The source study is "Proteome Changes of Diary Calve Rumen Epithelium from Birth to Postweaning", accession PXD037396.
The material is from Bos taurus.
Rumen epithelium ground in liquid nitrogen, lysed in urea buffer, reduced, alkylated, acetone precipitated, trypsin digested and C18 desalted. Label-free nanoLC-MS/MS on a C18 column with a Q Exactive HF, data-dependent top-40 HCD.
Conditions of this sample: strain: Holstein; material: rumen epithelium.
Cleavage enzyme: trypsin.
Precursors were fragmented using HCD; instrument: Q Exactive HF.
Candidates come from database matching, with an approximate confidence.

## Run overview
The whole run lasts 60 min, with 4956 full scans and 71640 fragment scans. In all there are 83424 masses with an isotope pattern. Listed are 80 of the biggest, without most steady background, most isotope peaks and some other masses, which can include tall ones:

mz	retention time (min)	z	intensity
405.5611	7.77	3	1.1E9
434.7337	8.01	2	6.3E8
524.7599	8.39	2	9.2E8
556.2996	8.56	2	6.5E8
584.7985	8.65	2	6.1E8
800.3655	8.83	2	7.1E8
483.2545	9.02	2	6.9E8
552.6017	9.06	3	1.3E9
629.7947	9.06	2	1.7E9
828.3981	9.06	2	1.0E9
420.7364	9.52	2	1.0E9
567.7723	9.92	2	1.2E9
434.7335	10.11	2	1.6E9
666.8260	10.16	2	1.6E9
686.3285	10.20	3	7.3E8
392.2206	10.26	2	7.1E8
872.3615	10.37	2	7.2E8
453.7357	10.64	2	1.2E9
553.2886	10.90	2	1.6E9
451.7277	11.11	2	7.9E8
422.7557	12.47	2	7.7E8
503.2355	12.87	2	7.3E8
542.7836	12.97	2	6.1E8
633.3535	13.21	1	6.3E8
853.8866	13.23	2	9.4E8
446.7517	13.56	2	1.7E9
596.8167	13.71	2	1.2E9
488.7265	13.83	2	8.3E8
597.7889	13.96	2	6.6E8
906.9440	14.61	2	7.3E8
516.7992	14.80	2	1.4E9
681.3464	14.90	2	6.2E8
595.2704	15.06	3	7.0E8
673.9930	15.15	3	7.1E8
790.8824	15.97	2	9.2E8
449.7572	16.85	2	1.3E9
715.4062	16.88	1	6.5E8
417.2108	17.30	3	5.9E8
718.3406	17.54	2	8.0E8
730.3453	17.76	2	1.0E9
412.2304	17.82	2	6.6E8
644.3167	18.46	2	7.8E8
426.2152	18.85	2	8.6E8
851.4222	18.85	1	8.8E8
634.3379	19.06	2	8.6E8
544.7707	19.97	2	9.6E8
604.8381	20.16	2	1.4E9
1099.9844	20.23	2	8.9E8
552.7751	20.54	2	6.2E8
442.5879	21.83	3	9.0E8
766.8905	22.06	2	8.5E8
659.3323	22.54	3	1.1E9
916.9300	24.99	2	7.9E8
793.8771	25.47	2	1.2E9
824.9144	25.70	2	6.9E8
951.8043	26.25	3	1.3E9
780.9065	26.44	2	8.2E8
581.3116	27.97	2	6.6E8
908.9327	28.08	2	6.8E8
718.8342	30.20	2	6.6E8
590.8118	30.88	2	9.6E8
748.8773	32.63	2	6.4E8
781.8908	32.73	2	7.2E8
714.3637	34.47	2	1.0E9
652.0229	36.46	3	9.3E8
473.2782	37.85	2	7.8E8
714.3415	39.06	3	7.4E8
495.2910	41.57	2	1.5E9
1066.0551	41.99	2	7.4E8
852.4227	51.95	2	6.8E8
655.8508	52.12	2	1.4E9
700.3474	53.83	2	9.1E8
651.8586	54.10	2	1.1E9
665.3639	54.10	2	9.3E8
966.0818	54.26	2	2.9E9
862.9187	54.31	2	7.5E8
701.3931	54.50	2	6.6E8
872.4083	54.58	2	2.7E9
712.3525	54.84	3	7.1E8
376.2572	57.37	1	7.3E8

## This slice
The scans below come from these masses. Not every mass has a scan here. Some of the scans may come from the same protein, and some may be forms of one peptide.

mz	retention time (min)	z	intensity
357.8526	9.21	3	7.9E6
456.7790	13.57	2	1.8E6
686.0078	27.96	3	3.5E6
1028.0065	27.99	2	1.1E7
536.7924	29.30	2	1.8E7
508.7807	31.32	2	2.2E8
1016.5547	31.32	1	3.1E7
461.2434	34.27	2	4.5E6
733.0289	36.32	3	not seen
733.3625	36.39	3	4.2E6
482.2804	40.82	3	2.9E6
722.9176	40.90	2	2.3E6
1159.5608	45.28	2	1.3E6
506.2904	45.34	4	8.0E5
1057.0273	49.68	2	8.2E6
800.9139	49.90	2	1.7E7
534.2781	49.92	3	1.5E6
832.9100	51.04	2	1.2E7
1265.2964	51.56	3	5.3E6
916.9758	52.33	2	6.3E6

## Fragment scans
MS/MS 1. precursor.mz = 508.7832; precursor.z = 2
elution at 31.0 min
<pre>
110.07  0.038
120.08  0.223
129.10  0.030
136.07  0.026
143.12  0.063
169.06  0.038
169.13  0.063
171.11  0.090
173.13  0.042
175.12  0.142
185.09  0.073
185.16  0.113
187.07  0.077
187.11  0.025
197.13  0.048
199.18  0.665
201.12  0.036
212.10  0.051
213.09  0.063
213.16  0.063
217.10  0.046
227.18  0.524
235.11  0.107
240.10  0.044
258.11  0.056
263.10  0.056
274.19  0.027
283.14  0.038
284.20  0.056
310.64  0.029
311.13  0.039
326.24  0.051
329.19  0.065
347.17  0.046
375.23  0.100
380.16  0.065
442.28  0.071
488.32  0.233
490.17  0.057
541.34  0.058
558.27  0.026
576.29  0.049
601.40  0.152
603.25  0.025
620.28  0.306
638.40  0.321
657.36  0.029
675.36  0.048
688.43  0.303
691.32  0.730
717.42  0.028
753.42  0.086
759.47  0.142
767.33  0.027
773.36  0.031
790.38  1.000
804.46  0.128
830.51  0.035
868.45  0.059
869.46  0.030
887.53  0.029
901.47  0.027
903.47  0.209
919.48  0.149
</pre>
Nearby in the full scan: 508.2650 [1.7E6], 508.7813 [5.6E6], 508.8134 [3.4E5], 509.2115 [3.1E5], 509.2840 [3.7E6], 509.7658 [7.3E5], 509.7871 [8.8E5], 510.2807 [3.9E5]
Candidate peptides:
1. EGAASILTVR - fairly high, 90%
Source protein: Collagen alpha-1(VII) chain (COL7A1, A0AAA9TK71)
Annotation:
* 169.06 = b2-H2O
* 175.12 = y1
* 187.07 = b2
* 240.10 = b3-H2O
* 258.11 = b3
* 274.19 = y2
* 311.13 = b4-H2O
* 375.23 = y3
* 488.32 = y4
* 601.40 = y5
* 688.43 = y6
* 759.47 = y7
* 830.51 = y8
* 887.53 = y9
Likely also present: FDDPVLGPR, charge 2, m/z 508.27; its peaks: b2 263.10, y3 329.19, y4 442.28, y5 541.34, y6 638.40, y7 753.42, y8 868.45

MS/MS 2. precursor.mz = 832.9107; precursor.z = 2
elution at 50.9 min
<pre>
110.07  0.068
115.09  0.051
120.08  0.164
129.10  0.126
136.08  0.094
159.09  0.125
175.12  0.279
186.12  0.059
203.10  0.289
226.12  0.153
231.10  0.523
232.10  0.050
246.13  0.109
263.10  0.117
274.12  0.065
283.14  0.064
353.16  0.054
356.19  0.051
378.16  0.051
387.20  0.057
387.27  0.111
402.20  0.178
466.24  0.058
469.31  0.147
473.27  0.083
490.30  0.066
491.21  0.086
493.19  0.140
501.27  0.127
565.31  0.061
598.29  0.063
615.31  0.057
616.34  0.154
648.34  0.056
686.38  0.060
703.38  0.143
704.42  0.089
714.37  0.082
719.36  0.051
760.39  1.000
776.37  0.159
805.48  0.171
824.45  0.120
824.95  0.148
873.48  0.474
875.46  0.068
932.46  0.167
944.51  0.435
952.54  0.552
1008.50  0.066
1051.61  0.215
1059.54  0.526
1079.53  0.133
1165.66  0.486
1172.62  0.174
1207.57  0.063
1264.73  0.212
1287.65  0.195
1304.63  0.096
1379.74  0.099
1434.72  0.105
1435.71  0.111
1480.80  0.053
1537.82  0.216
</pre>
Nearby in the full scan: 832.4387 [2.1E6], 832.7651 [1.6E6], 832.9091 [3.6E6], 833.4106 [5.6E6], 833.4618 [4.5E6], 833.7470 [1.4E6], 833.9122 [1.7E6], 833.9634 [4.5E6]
Candidate peptides:
1. TEFDLDALGSGGDVIR - high, 99%
Source protein: Collagen alpha-1(VII) chain (COL7A1, A0AAA9TK71)
Annotation:
* 120.08 = imm. F
* 175.12 = y1
* 203.10 = a2
* 231.10 = b2
* 263.10 = internal-FD
* 378.16 = b3
* 387.27 = y3
* 491.21 = internal-FDLD
* 493.19 = b4
* 616.34 = y6
* 760.39 = y8
* 873.48 = y9
* 944.51 = y10
* 1059.54 = y11
* 1172.62 = y12
* 1287.65 = y13
* 1434.72 = y14
* 1435.71 = y14 13C

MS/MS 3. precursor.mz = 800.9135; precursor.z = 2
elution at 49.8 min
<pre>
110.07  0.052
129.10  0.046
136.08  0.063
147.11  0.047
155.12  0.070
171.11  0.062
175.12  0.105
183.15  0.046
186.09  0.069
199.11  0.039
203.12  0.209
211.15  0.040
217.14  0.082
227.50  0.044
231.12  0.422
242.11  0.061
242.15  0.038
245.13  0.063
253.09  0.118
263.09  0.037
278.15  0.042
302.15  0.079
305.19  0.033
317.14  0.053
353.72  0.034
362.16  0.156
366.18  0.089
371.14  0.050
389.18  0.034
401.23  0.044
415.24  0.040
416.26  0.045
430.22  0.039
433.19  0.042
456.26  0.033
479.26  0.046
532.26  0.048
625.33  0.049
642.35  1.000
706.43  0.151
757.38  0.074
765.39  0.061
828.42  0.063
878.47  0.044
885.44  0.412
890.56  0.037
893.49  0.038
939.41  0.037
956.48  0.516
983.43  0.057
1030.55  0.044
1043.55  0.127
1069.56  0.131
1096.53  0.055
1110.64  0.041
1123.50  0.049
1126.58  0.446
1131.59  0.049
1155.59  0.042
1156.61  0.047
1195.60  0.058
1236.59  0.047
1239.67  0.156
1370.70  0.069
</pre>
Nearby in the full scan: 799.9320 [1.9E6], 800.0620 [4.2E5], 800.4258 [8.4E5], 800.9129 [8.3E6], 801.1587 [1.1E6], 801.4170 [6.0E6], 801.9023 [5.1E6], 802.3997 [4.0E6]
Candidate peptides:
1. VMMLGLAGADPEQLR - high, 99%
Source protein: Collagen alpha-1(VII) chain (COL7A1, A0AAA9TK71)
Annotation:
* 171.11 = internal-LG
* 175.12 = y1
* 203.12 = a2
* 217.14 = internal-ML-CO
* 231.12 = b2
* 242.15 = internal-QL
* 245.13 = internal-ML
* 263.09 = internal-MM
* 302.15 = internal-MLG
* 362.16 = b3
* 415.24 = internal-MLGL
* 416.26 = y3
* 433.19 = internal-MMLG
* 532.26 = b5
* 625.33 = y5-NH3
* 642.35 = y5
* 757.38 = y6
* 828.42 = y7
* 885.44 = y8
* 956.48 = y9
* 1069.56 = y10
* 1126.58 = y11
* 1239.67 = y12
* 1370.70 = y13

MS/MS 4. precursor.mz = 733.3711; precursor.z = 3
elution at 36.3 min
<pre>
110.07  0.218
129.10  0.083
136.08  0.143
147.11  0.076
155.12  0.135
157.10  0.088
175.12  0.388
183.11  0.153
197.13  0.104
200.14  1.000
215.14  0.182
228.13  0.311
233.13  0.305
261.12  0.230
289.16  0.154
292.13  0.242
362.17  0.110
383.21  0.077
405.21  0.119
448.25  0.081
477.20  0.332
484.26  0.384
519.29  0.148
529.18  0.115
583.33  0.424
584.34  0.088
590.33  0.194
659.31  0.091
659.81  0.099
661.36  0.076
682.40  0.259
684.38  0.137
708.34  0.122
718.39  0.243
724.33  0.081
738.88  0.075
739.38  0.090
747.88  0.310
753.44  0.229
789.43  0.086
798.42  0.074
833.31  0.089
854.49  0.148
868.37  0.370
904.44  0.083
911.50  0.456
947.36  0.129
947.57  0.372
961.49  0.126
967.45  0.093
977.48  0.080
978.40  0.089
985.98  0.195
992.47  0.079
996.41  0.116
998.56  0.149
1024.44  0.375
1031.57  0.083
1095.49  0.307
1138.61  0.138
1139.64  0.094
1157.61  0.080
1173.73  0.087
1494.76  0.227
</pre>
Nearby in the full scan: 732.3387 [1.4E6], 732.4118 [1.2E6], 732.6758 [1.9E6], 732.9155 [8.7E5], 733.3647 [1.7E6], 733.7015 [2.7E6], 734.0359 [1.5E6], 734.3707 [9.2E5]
Candidate peptides:
1. NIPYTDPSGN(+0.98)NLGTAVVTAHR - medium, 75%
2. NIPYTDPSGNN(+0.98)LGTAVVTAHR - very low, 15%
The doubt is over which residue is modified.
Source protein: Collagen alpha-1(VII) chain (COL7A1, A0AAA9TK71)
Annotation, assuming the first:
* 110.07 = imm. H
* 136.08 = imm. Y
* 175.12 = y1
* 200.14 = a2
* 228.13 = b2
* 233.13 = internal-PY-CO
* 261.12 = internal-PY
* 362.17 = internal-PYT
* 383.21 = y3
* 477.20 = internal-PYTD
* 484.26 = y4
* 583.33 = y5
* 682.40 = y6
* 738.88 = y15-H2O++
* 739.38 = y15-NH3++
* 747.88 = y15++
* 753.44 = y7
* 854.49 = y8
* 911.50 = y9
* 977.48 = y19-NH3++
* 985.98 = y19++
* 1494.76 = y15

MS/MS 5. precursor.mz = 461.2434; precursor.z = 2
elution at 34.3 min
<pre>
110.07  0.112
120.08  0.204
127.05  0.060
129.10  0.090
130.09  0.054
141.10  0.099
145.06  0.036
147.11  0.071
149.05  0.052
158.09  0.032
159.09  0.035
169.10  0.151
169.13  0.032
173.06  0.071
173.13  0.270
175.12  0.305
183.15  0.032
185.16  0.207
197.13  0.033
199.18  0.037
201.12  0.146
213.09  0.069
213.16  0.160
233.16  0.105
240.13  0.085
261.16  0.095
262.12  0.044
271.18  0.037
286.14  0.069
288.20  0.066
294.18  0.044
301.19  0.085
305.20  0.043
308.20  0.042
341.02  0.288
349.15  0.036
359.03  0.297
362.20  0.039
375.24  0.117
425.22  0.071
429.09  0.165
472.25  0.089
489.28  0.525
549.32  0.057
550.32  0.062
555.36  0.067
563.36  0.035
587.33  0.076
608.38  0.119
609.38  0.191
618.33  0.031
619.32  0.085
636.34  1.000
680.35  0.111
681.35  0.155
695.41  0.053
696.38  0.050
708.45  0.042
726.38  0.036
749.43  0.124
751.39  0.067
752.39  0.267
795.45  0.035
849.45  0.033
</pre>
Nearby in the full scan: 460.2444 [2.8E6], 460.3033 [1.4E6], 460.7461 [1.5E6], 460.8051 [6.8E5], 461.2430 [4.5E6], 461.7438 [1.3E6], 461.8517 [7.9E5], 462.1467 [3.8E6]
Candidate peptides:
1. GDIFNSIR - high, 99%
Source protein: Collagen alpha-1(VII) chain (COL7A1, A0AAA9TK71)
Annotation:
* 120.08 = imm. F
* 145.06 = a2
* 158.09 = y1-NH3
* 173.06 = b2
* 175.12 = y1
* 271.18 = y2-NH3
* 286.14 = b3
* 288.20 = y2
* 349.15 = internal-FNS
* 375.24 = y3
* 472.25 = y4-NH3
* 489.28 = y4
* 618.33 = y5-H2O
* 619.32 = y5-NH3
* 636.34 = y5
* 749.43 = y6

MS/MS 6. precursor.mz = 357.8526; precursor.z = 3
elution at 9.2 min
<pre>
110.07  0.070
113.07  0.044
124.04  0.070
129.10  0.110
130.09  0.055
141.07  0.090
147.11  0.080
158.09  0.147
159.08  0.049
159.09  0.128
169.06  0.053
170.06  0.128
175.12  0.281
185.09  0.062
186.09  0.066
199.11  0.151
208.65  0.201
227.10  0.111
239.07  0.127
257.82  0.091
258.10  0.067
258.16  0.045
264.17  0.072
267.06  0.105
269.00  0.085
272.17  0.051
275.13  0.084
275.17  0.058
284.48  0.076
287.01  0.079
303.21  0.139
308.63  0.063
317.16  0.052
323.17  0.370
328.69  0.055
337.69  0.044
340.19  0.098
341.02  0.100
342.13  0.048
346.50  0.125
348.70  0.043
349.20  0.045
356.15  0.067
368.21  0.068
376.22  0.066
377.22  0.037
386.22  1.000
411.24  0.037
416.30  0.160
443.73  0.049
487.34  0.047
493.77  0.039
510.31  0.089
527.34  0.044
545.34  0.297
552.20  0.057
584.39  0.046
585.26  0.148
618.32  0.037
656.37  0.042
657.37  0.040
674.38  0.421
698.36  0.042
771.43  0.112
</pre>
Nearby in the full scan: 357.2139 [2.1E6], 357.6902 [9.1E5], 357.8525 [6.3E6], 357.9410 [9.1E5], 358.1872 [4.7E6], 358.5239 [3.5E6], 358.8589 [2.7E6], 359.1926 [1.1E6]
Candidate peptides:
1. NADPEELKR - high, 99%
Source protein: Collagen alpha-1(VII) chain (COL7A1, A0AAA9TK71)
Annotation:
* 158.09 = a2
* 169.06 = b2-NH3
* 175.12 = y1
* 186.09 = b2
* 199.11 = internal-PE-CO
* 208.65 = y3++
* 227.10 = internal-PE
* 257.82 = y6+++
* 303.21 = y2
* 328.69 = y5-H2O++
* 337.69 = y5++
* 342.13 = internal-DPE
* 356.15 = internal-PEE
* 377.22 = y6-H2O++
* 386.22 = y6++
* 416.30 = y3
* 443.73 = y7++
* 527.34 = y4-H2O
* 545.34 = y4
* 656.37 = y5-H2O
* 674.38 = y5
* 771.43 = y6

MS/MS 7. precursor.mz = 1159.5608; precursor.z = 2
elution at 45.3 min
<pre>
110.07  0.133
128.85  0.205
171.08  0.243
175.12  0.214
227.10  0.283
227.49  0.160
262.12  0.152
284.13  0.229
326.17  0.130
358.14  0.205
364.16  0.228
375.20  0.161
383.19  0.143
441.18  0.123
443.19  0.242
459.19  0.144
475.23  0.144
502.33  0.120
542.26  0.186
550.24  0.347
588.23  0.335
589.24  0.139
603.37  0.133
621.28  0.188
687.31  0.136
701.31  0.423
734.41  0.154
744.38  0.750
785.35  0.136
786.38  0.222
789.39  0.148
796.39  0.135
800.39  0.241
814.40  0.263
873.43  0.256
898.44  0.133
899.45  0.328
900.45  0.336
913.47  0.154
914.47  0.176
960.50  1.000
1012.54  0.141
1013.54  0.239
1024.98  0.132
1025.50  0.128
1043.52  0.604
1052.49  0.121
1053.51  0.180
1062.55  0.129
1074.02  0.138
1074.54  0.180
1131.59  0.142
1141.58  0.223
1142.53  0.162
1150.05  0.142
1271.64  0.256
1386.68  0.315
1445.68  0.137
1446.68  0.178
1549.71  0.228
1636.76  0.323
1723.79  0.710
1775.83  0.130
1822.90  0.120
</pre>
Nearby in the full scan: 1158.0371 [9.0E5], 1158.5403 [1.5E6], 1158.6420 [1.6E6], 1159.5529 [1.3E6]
Candidate peptides:
1. VLGPEVSSYDLDGLEPATHYR - high, 99%
Source protein: Collagen alpha-1(VII) chain (COL7A1, A0AAA9TK71)
Annotation:
* 110.07 = imm. H
* 175.12 = y1
* 284.13 = internal-GPE
* 326.17 = internal-PEV
* 383.19 = internal-GPEV
* 475.23 = y3
* 744.38 = y6
* 873.43 = y7
* 914.47 = b9-H2O
* 1024.98 = y18++
* 1025.50 = y9-H2O
* 1043.52 = y9
* 1053.51 = y19++
* 1271.64 = y11
* 1386.68 = y12
* 1549.71 = y13
* 1636.76 = y14
* 1723.79 = y15

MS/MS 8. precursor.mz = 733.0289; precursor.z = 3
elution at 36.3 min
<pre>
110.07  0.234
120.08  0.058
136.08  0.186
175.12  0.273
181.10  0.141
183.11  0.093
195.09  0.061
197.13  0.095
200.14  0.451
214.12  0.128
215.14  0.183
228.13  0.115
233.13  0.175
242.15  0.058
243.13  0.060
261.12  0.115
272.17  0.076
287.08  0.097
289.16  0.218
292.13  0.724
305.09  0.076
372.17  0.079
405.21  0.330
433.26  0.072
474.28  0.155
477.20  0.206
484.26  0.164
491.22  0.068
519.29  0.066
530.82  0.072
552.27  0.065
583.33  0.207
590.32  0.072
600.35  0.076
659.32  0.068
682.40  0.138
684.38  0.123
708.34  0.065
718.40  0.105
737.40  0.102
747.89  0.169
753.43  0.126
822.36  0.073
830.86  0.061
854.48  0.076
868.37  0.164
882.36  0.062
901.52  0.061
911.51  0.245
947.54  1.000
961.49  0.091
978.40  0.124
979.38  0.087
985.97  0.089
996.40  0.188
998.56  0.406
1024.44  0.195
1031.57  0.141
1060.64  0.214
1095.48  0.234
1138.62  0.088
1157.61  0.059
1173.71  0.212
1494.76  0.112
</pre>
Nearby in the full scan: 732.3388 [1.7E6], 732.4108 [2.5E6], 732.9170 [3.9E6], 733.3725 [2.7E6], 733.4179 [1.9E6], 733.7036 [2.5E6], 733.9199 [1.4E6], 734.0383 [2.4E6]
Candidate peptides:
1. NIPYTDPSGNNLGTAVVTAHR - fairly high, 90%
Source protein: Collagen alpha-1(VII) chain (COL7A1, A0AAA9TK71)
Annotation:
* 110.07 = imm. H
* 136.08 = imm. Y
* 175.12 = y1
* 200.14 = a2
* 228.13 = b2
* 477.20 = internal-PYTD
* 484.26 = y4
* 583.33 = y5
* 682.40 = y6
* 753.43 = y7
* 854.48 = y8
* 911.51 = y9
* 1138.62 = y11

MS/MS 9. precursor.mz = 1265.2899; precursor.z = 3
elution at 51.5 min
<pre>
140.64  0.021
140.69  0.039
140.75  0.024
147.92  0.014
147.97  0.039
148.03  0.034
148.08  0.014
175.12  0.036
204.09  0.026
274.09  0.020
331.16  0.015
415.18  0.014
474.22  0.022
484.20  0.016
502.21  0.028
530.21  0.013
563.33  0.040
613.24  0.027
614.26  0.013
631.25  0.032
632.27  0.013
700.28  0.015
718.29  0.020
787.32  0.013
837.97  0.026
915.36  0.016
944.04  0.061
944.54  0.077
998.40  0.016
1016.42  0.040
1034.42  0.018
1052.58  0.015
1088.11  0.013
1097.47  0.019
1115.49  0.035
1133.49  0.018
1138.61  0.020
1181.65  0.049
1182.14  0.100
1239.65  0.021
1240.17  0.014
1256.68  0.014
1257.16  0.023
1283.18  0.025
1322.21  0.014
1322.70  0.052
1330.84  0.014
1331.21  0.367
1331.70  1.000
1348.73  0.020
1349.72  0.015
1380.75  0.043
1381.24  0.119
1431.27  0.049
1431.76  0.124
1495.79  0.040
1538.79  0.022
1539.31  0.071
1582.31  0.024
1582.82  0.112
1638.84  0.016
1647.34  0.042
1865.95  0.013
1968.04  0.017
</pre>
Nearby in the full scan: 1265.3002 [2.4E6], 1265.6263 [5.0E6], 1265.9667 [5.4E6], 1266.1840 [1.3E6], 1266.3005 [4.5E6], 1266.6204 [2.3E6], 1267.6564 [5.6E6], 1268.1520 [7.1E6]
Candidate peptides:
1. TDN(+0.98)GLESSQTVPSDSTATDIVGLRPGTSYQVAVSALR - medium, 80%
Source protein: Collagen alpha-1(VII) chain (COL7A1, A0AAA9TK71), if the peptide is right
Annotation:
* 175.12 = y1
* 415.18 = internal-N(+0.98)GLE
* 474.22 = a5
* 484.20 = b5-H2O
* 502.21 = b5
* 613.24 = b6-H2O
* 631.25 = b6
* 700.28 = b7-H2O
* 718.29 = b7
* 787.32 = b8-H2O
* 837.97 = y16++
* 915.36 = b9-H2O
* 944.04 = y18++
* 944.54 = y18++ 13C
* 1016.42 = b10-H2O
* 1034.42 = b10
* 1115.49 = b11-H2O
* 1133.49 = b11
* 1181.65 = y23++
* 1182.14 = y23++ 13C
* 1322.21 = y26-H2O++
* 1322.70 = y26-NH3++
* 1331.21 = y26++
* 1331.70 = y13-NH3
* 1348.73 = y13
* 1380.75 = y27++
* 1381.24 = y27++ 13C
* 1431.27 = y28++
* 1431.76 = y28++ 13C
* 1538.79 = y30++
* 1539.31 = y30++ 13C
* 1582.31 = y31++

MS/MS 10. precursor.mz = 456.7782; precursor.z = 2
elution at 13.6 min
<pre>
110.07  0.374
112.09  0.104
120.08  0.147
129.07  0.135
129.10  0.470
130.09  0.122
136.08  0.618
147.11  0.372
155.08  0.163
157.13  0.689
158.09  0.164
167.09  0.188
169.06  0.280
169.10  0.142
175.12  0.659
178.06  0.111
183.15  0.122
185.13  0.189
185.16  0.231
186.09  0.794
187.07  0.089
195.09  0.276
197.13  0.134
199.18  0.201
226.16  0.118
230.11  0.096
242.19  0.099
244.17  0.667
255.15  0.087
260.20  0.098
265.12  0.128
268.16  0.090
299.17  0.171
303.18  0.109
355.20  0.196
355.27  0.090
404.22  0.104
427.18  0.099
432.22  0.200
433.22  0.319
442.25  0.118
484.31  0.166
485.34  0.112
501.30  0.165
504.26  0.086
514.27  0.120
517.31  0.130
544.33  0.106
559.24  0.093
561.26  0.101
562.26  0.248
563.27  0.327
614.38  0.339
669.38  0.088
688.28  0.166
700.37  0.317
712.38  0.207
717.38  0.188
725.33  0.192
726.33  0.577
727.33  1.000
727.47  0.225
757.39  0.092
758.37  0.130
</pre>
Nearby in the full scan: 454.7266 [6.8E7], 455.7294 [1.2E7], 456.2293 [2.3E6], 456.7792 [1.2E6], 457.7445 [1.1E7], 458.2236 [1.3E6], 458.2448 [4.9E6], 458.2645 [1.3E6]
Candidate peptides:
1. GQILKEPK - high, 99%
Source protein: ATP synthase peripheral stalk subunit OSCP, mitochondrial (ATP5PO, P13621)
Annotation:
* 129.10 = y1-H2O
* 130.09 = y1-NH3
* 147.11 = y1
* 158.09 = a2
* 169.06 = b2-NH3
* 186.09 = b2
* 226.16 = y2-H2O
* 244.17 = y2
* 299.17 = b3
* 355.20 = y3-H2O
* 484.31 = internal-ILKE
* 501.30 = y4
* 614.38 = y5
* 727.47 = y6

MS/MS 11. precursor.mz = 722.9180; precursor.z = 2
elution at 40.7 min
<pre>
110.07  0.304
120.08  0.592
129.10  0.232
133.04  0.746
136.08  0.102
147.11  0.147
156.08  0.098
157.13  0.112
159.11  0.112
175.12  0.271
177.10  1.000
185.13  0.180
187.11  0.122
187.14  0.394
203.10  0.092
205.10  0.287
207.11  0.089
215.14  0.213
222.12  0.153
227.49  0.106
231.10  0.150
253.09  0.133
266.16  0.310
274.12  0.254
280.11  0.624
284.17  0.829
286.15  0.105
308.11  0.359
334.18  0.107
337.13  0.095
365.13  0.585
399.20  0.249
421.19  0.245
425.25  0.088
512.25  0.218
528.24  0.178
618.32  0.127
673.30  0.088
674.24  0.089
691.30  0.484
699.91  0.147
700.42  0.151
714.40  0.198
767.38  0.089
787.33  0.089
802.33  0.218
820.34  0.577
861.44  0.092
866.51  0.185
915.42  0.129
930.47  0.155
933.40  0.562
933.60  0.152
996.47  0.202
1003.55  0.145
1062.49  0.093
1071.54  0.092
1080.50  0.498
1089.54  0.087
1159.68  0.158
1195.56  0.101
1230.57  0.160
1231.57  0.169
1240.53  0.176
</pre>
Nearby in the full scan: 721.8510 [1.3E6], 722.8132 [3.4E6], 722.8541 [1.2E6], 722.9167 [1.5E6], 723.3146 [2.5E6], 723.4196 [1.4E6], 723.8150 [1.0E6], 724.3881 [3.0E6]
Candidate peptides:
1. REPEPPLAIPGLR - fairly high, 90%
Source protein: Collagen alpha-1(VII) chain (COL7A1, A0AAA9TK71)
Annotation:
* 175.12 = y1
* 286.15 = b2
* 425.25 = y4-NH3
* 512.25 = b4
* 714.40 = parent-NH3++
* 933.60 = y9
* 1003.55 = b9
* 1159.68 = y11

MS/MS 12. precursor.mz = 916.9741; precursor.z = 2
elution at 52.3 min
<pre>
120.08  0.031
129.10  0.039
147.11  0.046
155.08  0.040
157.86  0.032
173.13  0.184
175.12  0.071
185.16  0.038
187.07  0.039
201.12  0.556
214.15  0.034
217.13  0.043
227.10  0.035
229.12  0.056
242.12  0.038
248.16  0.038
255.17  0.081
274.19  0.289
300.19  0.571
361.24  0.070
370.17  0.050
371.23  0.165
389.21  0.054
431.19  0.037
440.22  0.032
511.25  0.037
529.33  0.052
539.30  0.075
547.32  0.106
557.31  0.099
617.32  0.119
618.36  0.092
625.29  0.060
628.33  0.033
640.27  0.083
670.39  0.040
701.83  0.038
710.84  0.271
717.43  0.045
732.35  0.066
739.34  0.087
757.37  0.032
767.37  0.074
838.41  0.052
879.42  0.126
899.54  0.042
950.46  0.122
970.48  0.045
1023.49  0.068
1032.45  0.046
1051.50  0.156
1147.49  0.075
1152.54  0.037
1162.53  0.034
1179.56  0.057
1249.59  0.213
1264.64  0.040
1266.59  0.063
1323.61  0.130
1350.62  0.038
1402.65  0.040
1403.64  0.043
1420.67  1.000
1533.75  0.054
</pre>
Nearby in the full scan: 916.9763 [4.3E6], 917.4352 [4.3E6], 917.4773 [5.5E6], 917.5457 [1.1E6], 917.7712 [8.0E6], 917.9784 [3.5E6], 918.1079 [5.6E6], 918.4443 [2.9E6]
Candidate peptides:
1. SLVLPGSQTAFDLDDVR - high, 99%
Source protein: Collagen alpha-1(VII) chain (COL7A1, A0AAA9TK71)
Annotation:
* 120.08 = imm. F
* 155.08 = internal-PG
* 173.13 = a2
* 175.12 = y1
* 201.12 = b2
* 274.19 = y2
* 300.19 = b3
* 370.17 = internal-PGSQ
* 389.21 = y3
* 617.32 = y5
* 625.29 = y11-NH3++
* 701.83 = y13-H2O++
* 710.84 = y13++
* 732.35 = y6
* 767.37 = y14++
* 879.42 = y7
* 950.46 = y8
* 1051.50 = y9
* 1162.53 = y10-NH3
* 1179.56 = y10
* 1266.59 = y11
* 1323.61 = y12
* 1402.65 = y13-H2O
* 1403.64 = y13-NH3
* 1420.67 = y13
* 1533.75 = y14
Likely also present: IDATQVEVNPFGETPEGQVVC(+57.02)FDAK, charge 3, m/z 917.44; its peaks: y1 147.11, b2 229.12, b6 628.33, y6 739.34, b7 757.37, y7 838.41, b9 970.48, y9 1023.49, y11 1249.59

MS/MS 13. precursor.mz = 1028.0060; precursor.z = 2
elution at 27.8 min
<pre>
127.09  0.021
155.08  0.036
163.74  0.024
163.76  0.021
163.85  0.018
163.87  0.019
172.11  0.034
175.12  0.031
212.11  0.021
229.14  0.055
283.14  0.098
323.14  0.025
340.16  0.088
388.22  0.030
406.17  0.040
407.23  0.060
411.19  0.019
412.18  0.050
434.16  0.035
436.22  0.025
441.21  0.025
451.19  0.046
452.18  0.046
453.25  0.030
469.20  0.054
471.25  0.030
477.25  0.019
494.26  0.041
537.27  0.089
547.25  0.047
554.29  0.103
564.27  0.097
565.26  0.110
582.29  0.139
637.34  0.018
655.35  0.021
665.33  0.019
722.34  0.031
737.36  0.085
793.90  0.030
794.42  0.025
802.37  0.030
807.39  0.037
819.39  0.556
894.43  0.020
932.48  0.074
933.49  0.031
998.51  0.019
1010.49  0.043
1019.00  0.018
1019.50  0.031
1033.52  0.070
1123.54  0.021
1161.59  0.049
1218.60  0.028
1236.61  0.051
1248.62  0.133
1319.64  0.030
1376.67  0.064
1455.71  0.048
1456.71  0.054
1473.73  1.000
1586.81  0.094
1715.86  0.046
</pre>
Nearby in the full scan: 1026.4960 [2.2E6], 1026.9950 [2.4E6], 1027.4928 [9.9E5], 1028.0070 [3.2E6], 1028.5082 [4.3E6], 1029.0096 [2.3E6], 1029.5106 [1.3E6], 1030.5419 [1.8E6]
Candidate peptides:
1. GPGQELPGASQTLPGTSSSQR - high, 99%
Source protein: Collagen alpha-1(VII) chain (COL7A1, A0AAA9TK71)
Annotation:
* 127.09 = a2
* 155.08 = b2
* 175.12 = y1
* 283.14 = internal-PGQ
* 323.14 = b4-NH3
* 340.16 = b4
* 412.18 = internal-PGQE
* 441.21 = a5
* 451.19 = b5-H2O
* 452.18 = b5-NH3
* 469.20 = b5
* 477.25 = y4
* 547.25 = y5-NH3
* 554.29 = a6
* 564.27 = y5
* 565.26 = b6-NH3
* 582.29 = b6
* 665.33 = y6
* 722.34 = y7
* 737.36 = y15++
* 793.90 = y16++
* 802.37 = y8-NH3
* 807.39 = b9
* 819.39 = y8
* 894.43 = b10
* 932.48 = y9
* 1019.00 = parent-H2O++
* 1019.50 = parent-NH3++
* 1033.52 = y10
* 1123.54 = b12
* 1161.59 = y11
* 1218.60 = b13-H2O
* 1236.61 = b13
* 1248.62 = y12
* 1319.64 = y13
* 1376.67 = y14
* 1455.71 = y15-H2O
* 1456.71 = y15-NH3
* 1473.73 = y15
* 1586.81 = y16
* 1715.86 = y17

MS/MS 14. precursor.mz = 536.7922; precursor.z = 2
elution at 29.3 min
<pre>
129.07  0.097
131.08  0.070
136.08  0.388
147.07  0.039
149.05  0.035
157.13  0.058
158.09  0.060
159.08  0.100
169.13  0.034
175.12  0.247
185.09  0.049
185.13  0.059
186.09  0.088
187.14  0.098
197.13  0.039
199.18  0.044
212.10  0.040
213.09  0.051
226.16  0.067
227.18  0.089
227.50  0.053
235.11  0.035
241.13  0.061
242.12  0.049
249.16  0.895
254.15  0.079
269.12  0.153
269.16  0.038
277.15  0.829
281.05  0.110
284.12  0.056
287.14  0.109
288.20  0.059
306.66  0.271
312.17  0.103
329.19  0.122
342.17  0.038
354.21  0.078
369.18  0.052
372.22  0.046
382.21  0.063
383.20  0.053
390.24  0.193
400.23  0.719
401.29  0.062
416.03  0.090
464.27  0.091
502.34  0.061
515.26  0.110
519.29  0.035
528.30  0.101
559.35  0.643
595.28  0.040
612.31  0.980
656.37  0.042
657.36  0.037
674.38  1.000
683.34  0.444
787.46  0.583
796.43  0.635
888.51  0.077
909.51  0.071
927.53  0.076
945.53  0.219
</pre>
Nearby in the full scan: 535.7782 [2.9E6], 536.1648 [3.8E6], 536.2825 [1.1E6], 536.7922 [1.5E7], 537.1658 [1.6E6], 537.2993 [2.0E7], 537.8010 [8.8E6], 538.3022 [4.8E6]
Candidate peptides:
1. YLLAPDAPGR - high, 99%
Source protein: Collagen alpha-1(VII) chain (COL7A1, A0AAA9TK71)
Annotation:
* 136.08 = imm. Y
* 157.13 = internal-LA-CO
* 158.09 = y1-NH3
* 175.12 = y1
* 185.13 = internal-LA
* 199.18 = internal-LL-CO
* 227.18 = internal-LL
* 249.16 = a2
* 277.15 = b2
* 284.12 = internal-APD
* 306.66 = y6++
* 312.17 = y3-NH3
* 329.19 = y3
* 342.17 = y7++
* 372.22 = b3-H2O
* 383.20 = y4-NH3
* 390.24 = b3
* 400.23 = y4
* 515.26 = y5
* 595.28 = y6-NH3
* 612.31 = y6
* 683.34 = y7
* 796.43 = y8
* 909.51 = y9

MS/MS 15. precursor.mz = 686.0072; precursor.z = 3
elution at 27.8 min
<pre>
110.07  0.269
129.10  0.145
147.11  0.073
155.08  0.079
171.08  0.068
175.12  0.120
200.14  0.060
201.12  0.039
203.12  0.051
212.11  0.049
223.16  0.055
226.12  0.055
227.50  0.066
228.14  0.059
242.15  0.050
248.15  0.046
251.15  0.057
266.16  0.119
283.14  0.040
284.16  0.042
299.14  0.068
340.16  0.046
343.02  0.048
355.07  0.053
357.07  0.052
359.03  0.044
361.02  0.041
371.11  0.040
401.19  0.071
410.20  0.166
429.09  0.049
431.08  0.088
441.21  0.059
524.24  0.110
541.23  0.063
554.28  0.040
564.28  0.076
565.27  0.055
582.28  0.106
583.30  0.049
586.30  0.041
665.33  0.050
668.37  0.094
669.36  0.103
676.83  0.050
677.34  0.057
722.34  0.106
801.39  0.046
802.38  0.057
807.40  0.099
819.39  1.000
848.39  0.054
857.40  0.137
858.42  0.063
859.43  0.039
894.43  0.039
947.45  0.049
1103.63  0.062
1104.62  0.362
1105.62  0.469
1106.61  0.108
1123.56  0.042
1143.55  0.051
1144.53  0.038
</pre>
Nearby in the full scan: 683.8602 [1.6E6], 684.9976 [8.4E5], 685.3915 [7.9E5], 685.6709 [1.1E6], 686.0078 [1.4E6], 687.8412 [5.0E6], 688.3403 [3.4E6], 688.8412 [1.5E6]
Candidate peptides:
1. GPGQELPGASQTLPGTSSSQR at M+1 - high, 98%
Source protein: Collagen alpha-1(VII) chain (COL7A1, A0AAA9TK71)
Annotation:
* 155.08 = b2
* 175.12 = y1
* 212.11 = b3
* 340.16 = b4
* 401.19 = y8-H2O++
* 410.20 = y8++
* 441.21 = internal-PGASQ
* 564.28 = y5
* 582.28 = b6
* 665.33 = y6
* 722.34 = y7
* 801.39 = y8-H2O
* 802.38 = y8-NH3
* 807.40 = b9
* 819.39 = y8
* 858.42 = y17++
* 894.43 = b10
* 1143.55 = y11-H2O

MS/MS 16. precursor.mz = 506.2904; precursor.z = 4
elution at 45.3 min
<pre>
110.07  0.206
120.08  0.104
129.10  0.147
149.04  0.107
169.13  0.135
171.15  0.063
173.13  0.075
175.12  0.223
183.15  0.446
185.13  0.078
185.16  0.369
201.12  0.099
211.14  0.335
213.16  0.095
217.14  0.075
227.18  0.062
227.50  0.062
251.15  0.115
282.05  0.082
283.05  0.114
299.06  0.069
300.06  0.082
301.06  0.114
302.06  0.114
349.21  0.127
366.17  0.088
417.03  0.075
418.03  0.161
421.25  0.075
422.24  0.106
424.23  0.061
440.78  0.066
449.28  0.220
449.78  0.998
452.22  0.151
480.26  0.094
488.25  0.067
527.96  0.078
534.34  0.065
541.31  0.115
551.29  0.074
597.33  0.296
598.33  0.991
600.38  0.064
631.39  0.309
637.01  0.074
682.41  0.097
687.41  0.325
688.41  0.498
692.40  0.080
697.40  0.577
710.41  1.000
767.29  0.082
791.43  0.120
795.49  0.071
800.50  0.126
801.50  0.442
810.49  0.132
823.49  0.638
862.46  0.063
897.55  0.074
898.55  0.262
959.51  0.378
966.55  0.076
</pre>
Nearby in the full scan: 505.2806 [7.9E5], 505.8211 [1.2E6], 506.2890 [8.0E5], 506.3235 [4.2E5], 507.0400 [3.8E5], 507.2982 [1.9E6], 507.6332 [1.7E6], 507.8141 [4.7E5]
Candidate peptides:
1. IVVEHLIMKPAC(+57.02)PLFVR - high, 99%
Source protein: Transmembrane protein 33 (TMEM33, A0ABI0P2V6)
Annotation:
* 110.07 = imm. H
* 120.08 = imm. F
* 175.12 = y1
* 185.16 = a2
* 213.16 = b2
* 421.25 = y3
* 480.26 = y8++
* 527.96 = y13+++
* 534.34 = y4
* 631.39 = y5
* 791.43 = y6
* 862.46 = y7
* 959.51 = y8
Likely also present: IPLSQLLAR, charge 2, m/z 505.82; its peaks: b2 211.14, y5 600.38, y6 687.41, y7 800.50, y8 897.55

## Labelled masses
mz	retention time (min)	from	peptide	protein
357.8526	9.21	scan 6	NADPEELKR	COL7A1
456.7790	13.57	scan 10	GQILKEPK	ATP5PO
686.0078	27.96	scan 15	GPGQELPGASQTLPGTSSSQR at M+1	COL7A1
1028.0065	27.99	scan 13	GPGQELPGASQTLPGTSSSQR	COL7A1
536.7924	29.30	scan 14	YLLAPDAPGR	COL7A1
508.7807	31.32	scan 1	EGAASILTVR	COL7A1
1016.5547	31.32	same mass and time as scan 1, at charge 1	EGAASILTVR	COL7A1
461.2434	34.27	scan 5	GDIFNSIR	COL7A1
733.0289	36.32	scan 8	NIPYTDPSGNNLGTAVVTAHR	COL7A1
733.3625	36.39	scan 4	NIPYTDPSGN(+0.98)NLGTAVVTAHR (site uncertain)	COL7A1
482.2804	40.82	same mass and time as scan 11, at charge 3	REPEPPLAIPGLR	COL7A1
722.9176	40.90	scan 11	REPEPPLAIPGLR	COL7A1
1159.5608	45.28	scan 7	VLGPEVSSYDLDGLEPATHYR	COL7A1
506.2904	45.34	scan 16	IVVEHLIMKPAC(+57.02)PLFVR	TMEM33
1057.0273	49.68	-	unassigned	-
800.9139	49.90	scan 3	VMMLGLAGADPEQLR	COL7A1
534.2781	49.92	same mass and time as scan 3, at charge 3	VMMLGLAGADPEQLR	COL7A1
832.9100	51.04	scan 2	TEFDLDALGSGGDVIR	COL7A1
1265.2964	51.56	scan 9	TDN(+0.98)GLESSQTVPSDSTATDIVGLRPGTSYQVAVSALR (uncertain)	COL7A1, if the peptide is right
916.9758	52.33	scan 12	SLVLPGSQTAFDLDDVR	COL7A1

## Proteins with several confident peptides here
- Scans 1, 2, 3, 4, 5, 6, 7, 8, 11, 12, 13, 14 and 15: 11 peptides of Collagen alpha-1(VII) chain (COL7A1, A0AAA9TK71). These scans cover residues 90-105, 177-185, 547-563, 580-602, 908-928, 991-1011, 1120-1150, 1168-1175 and 1184-1198 of its 2930 residues. Scan 9 may belong here too.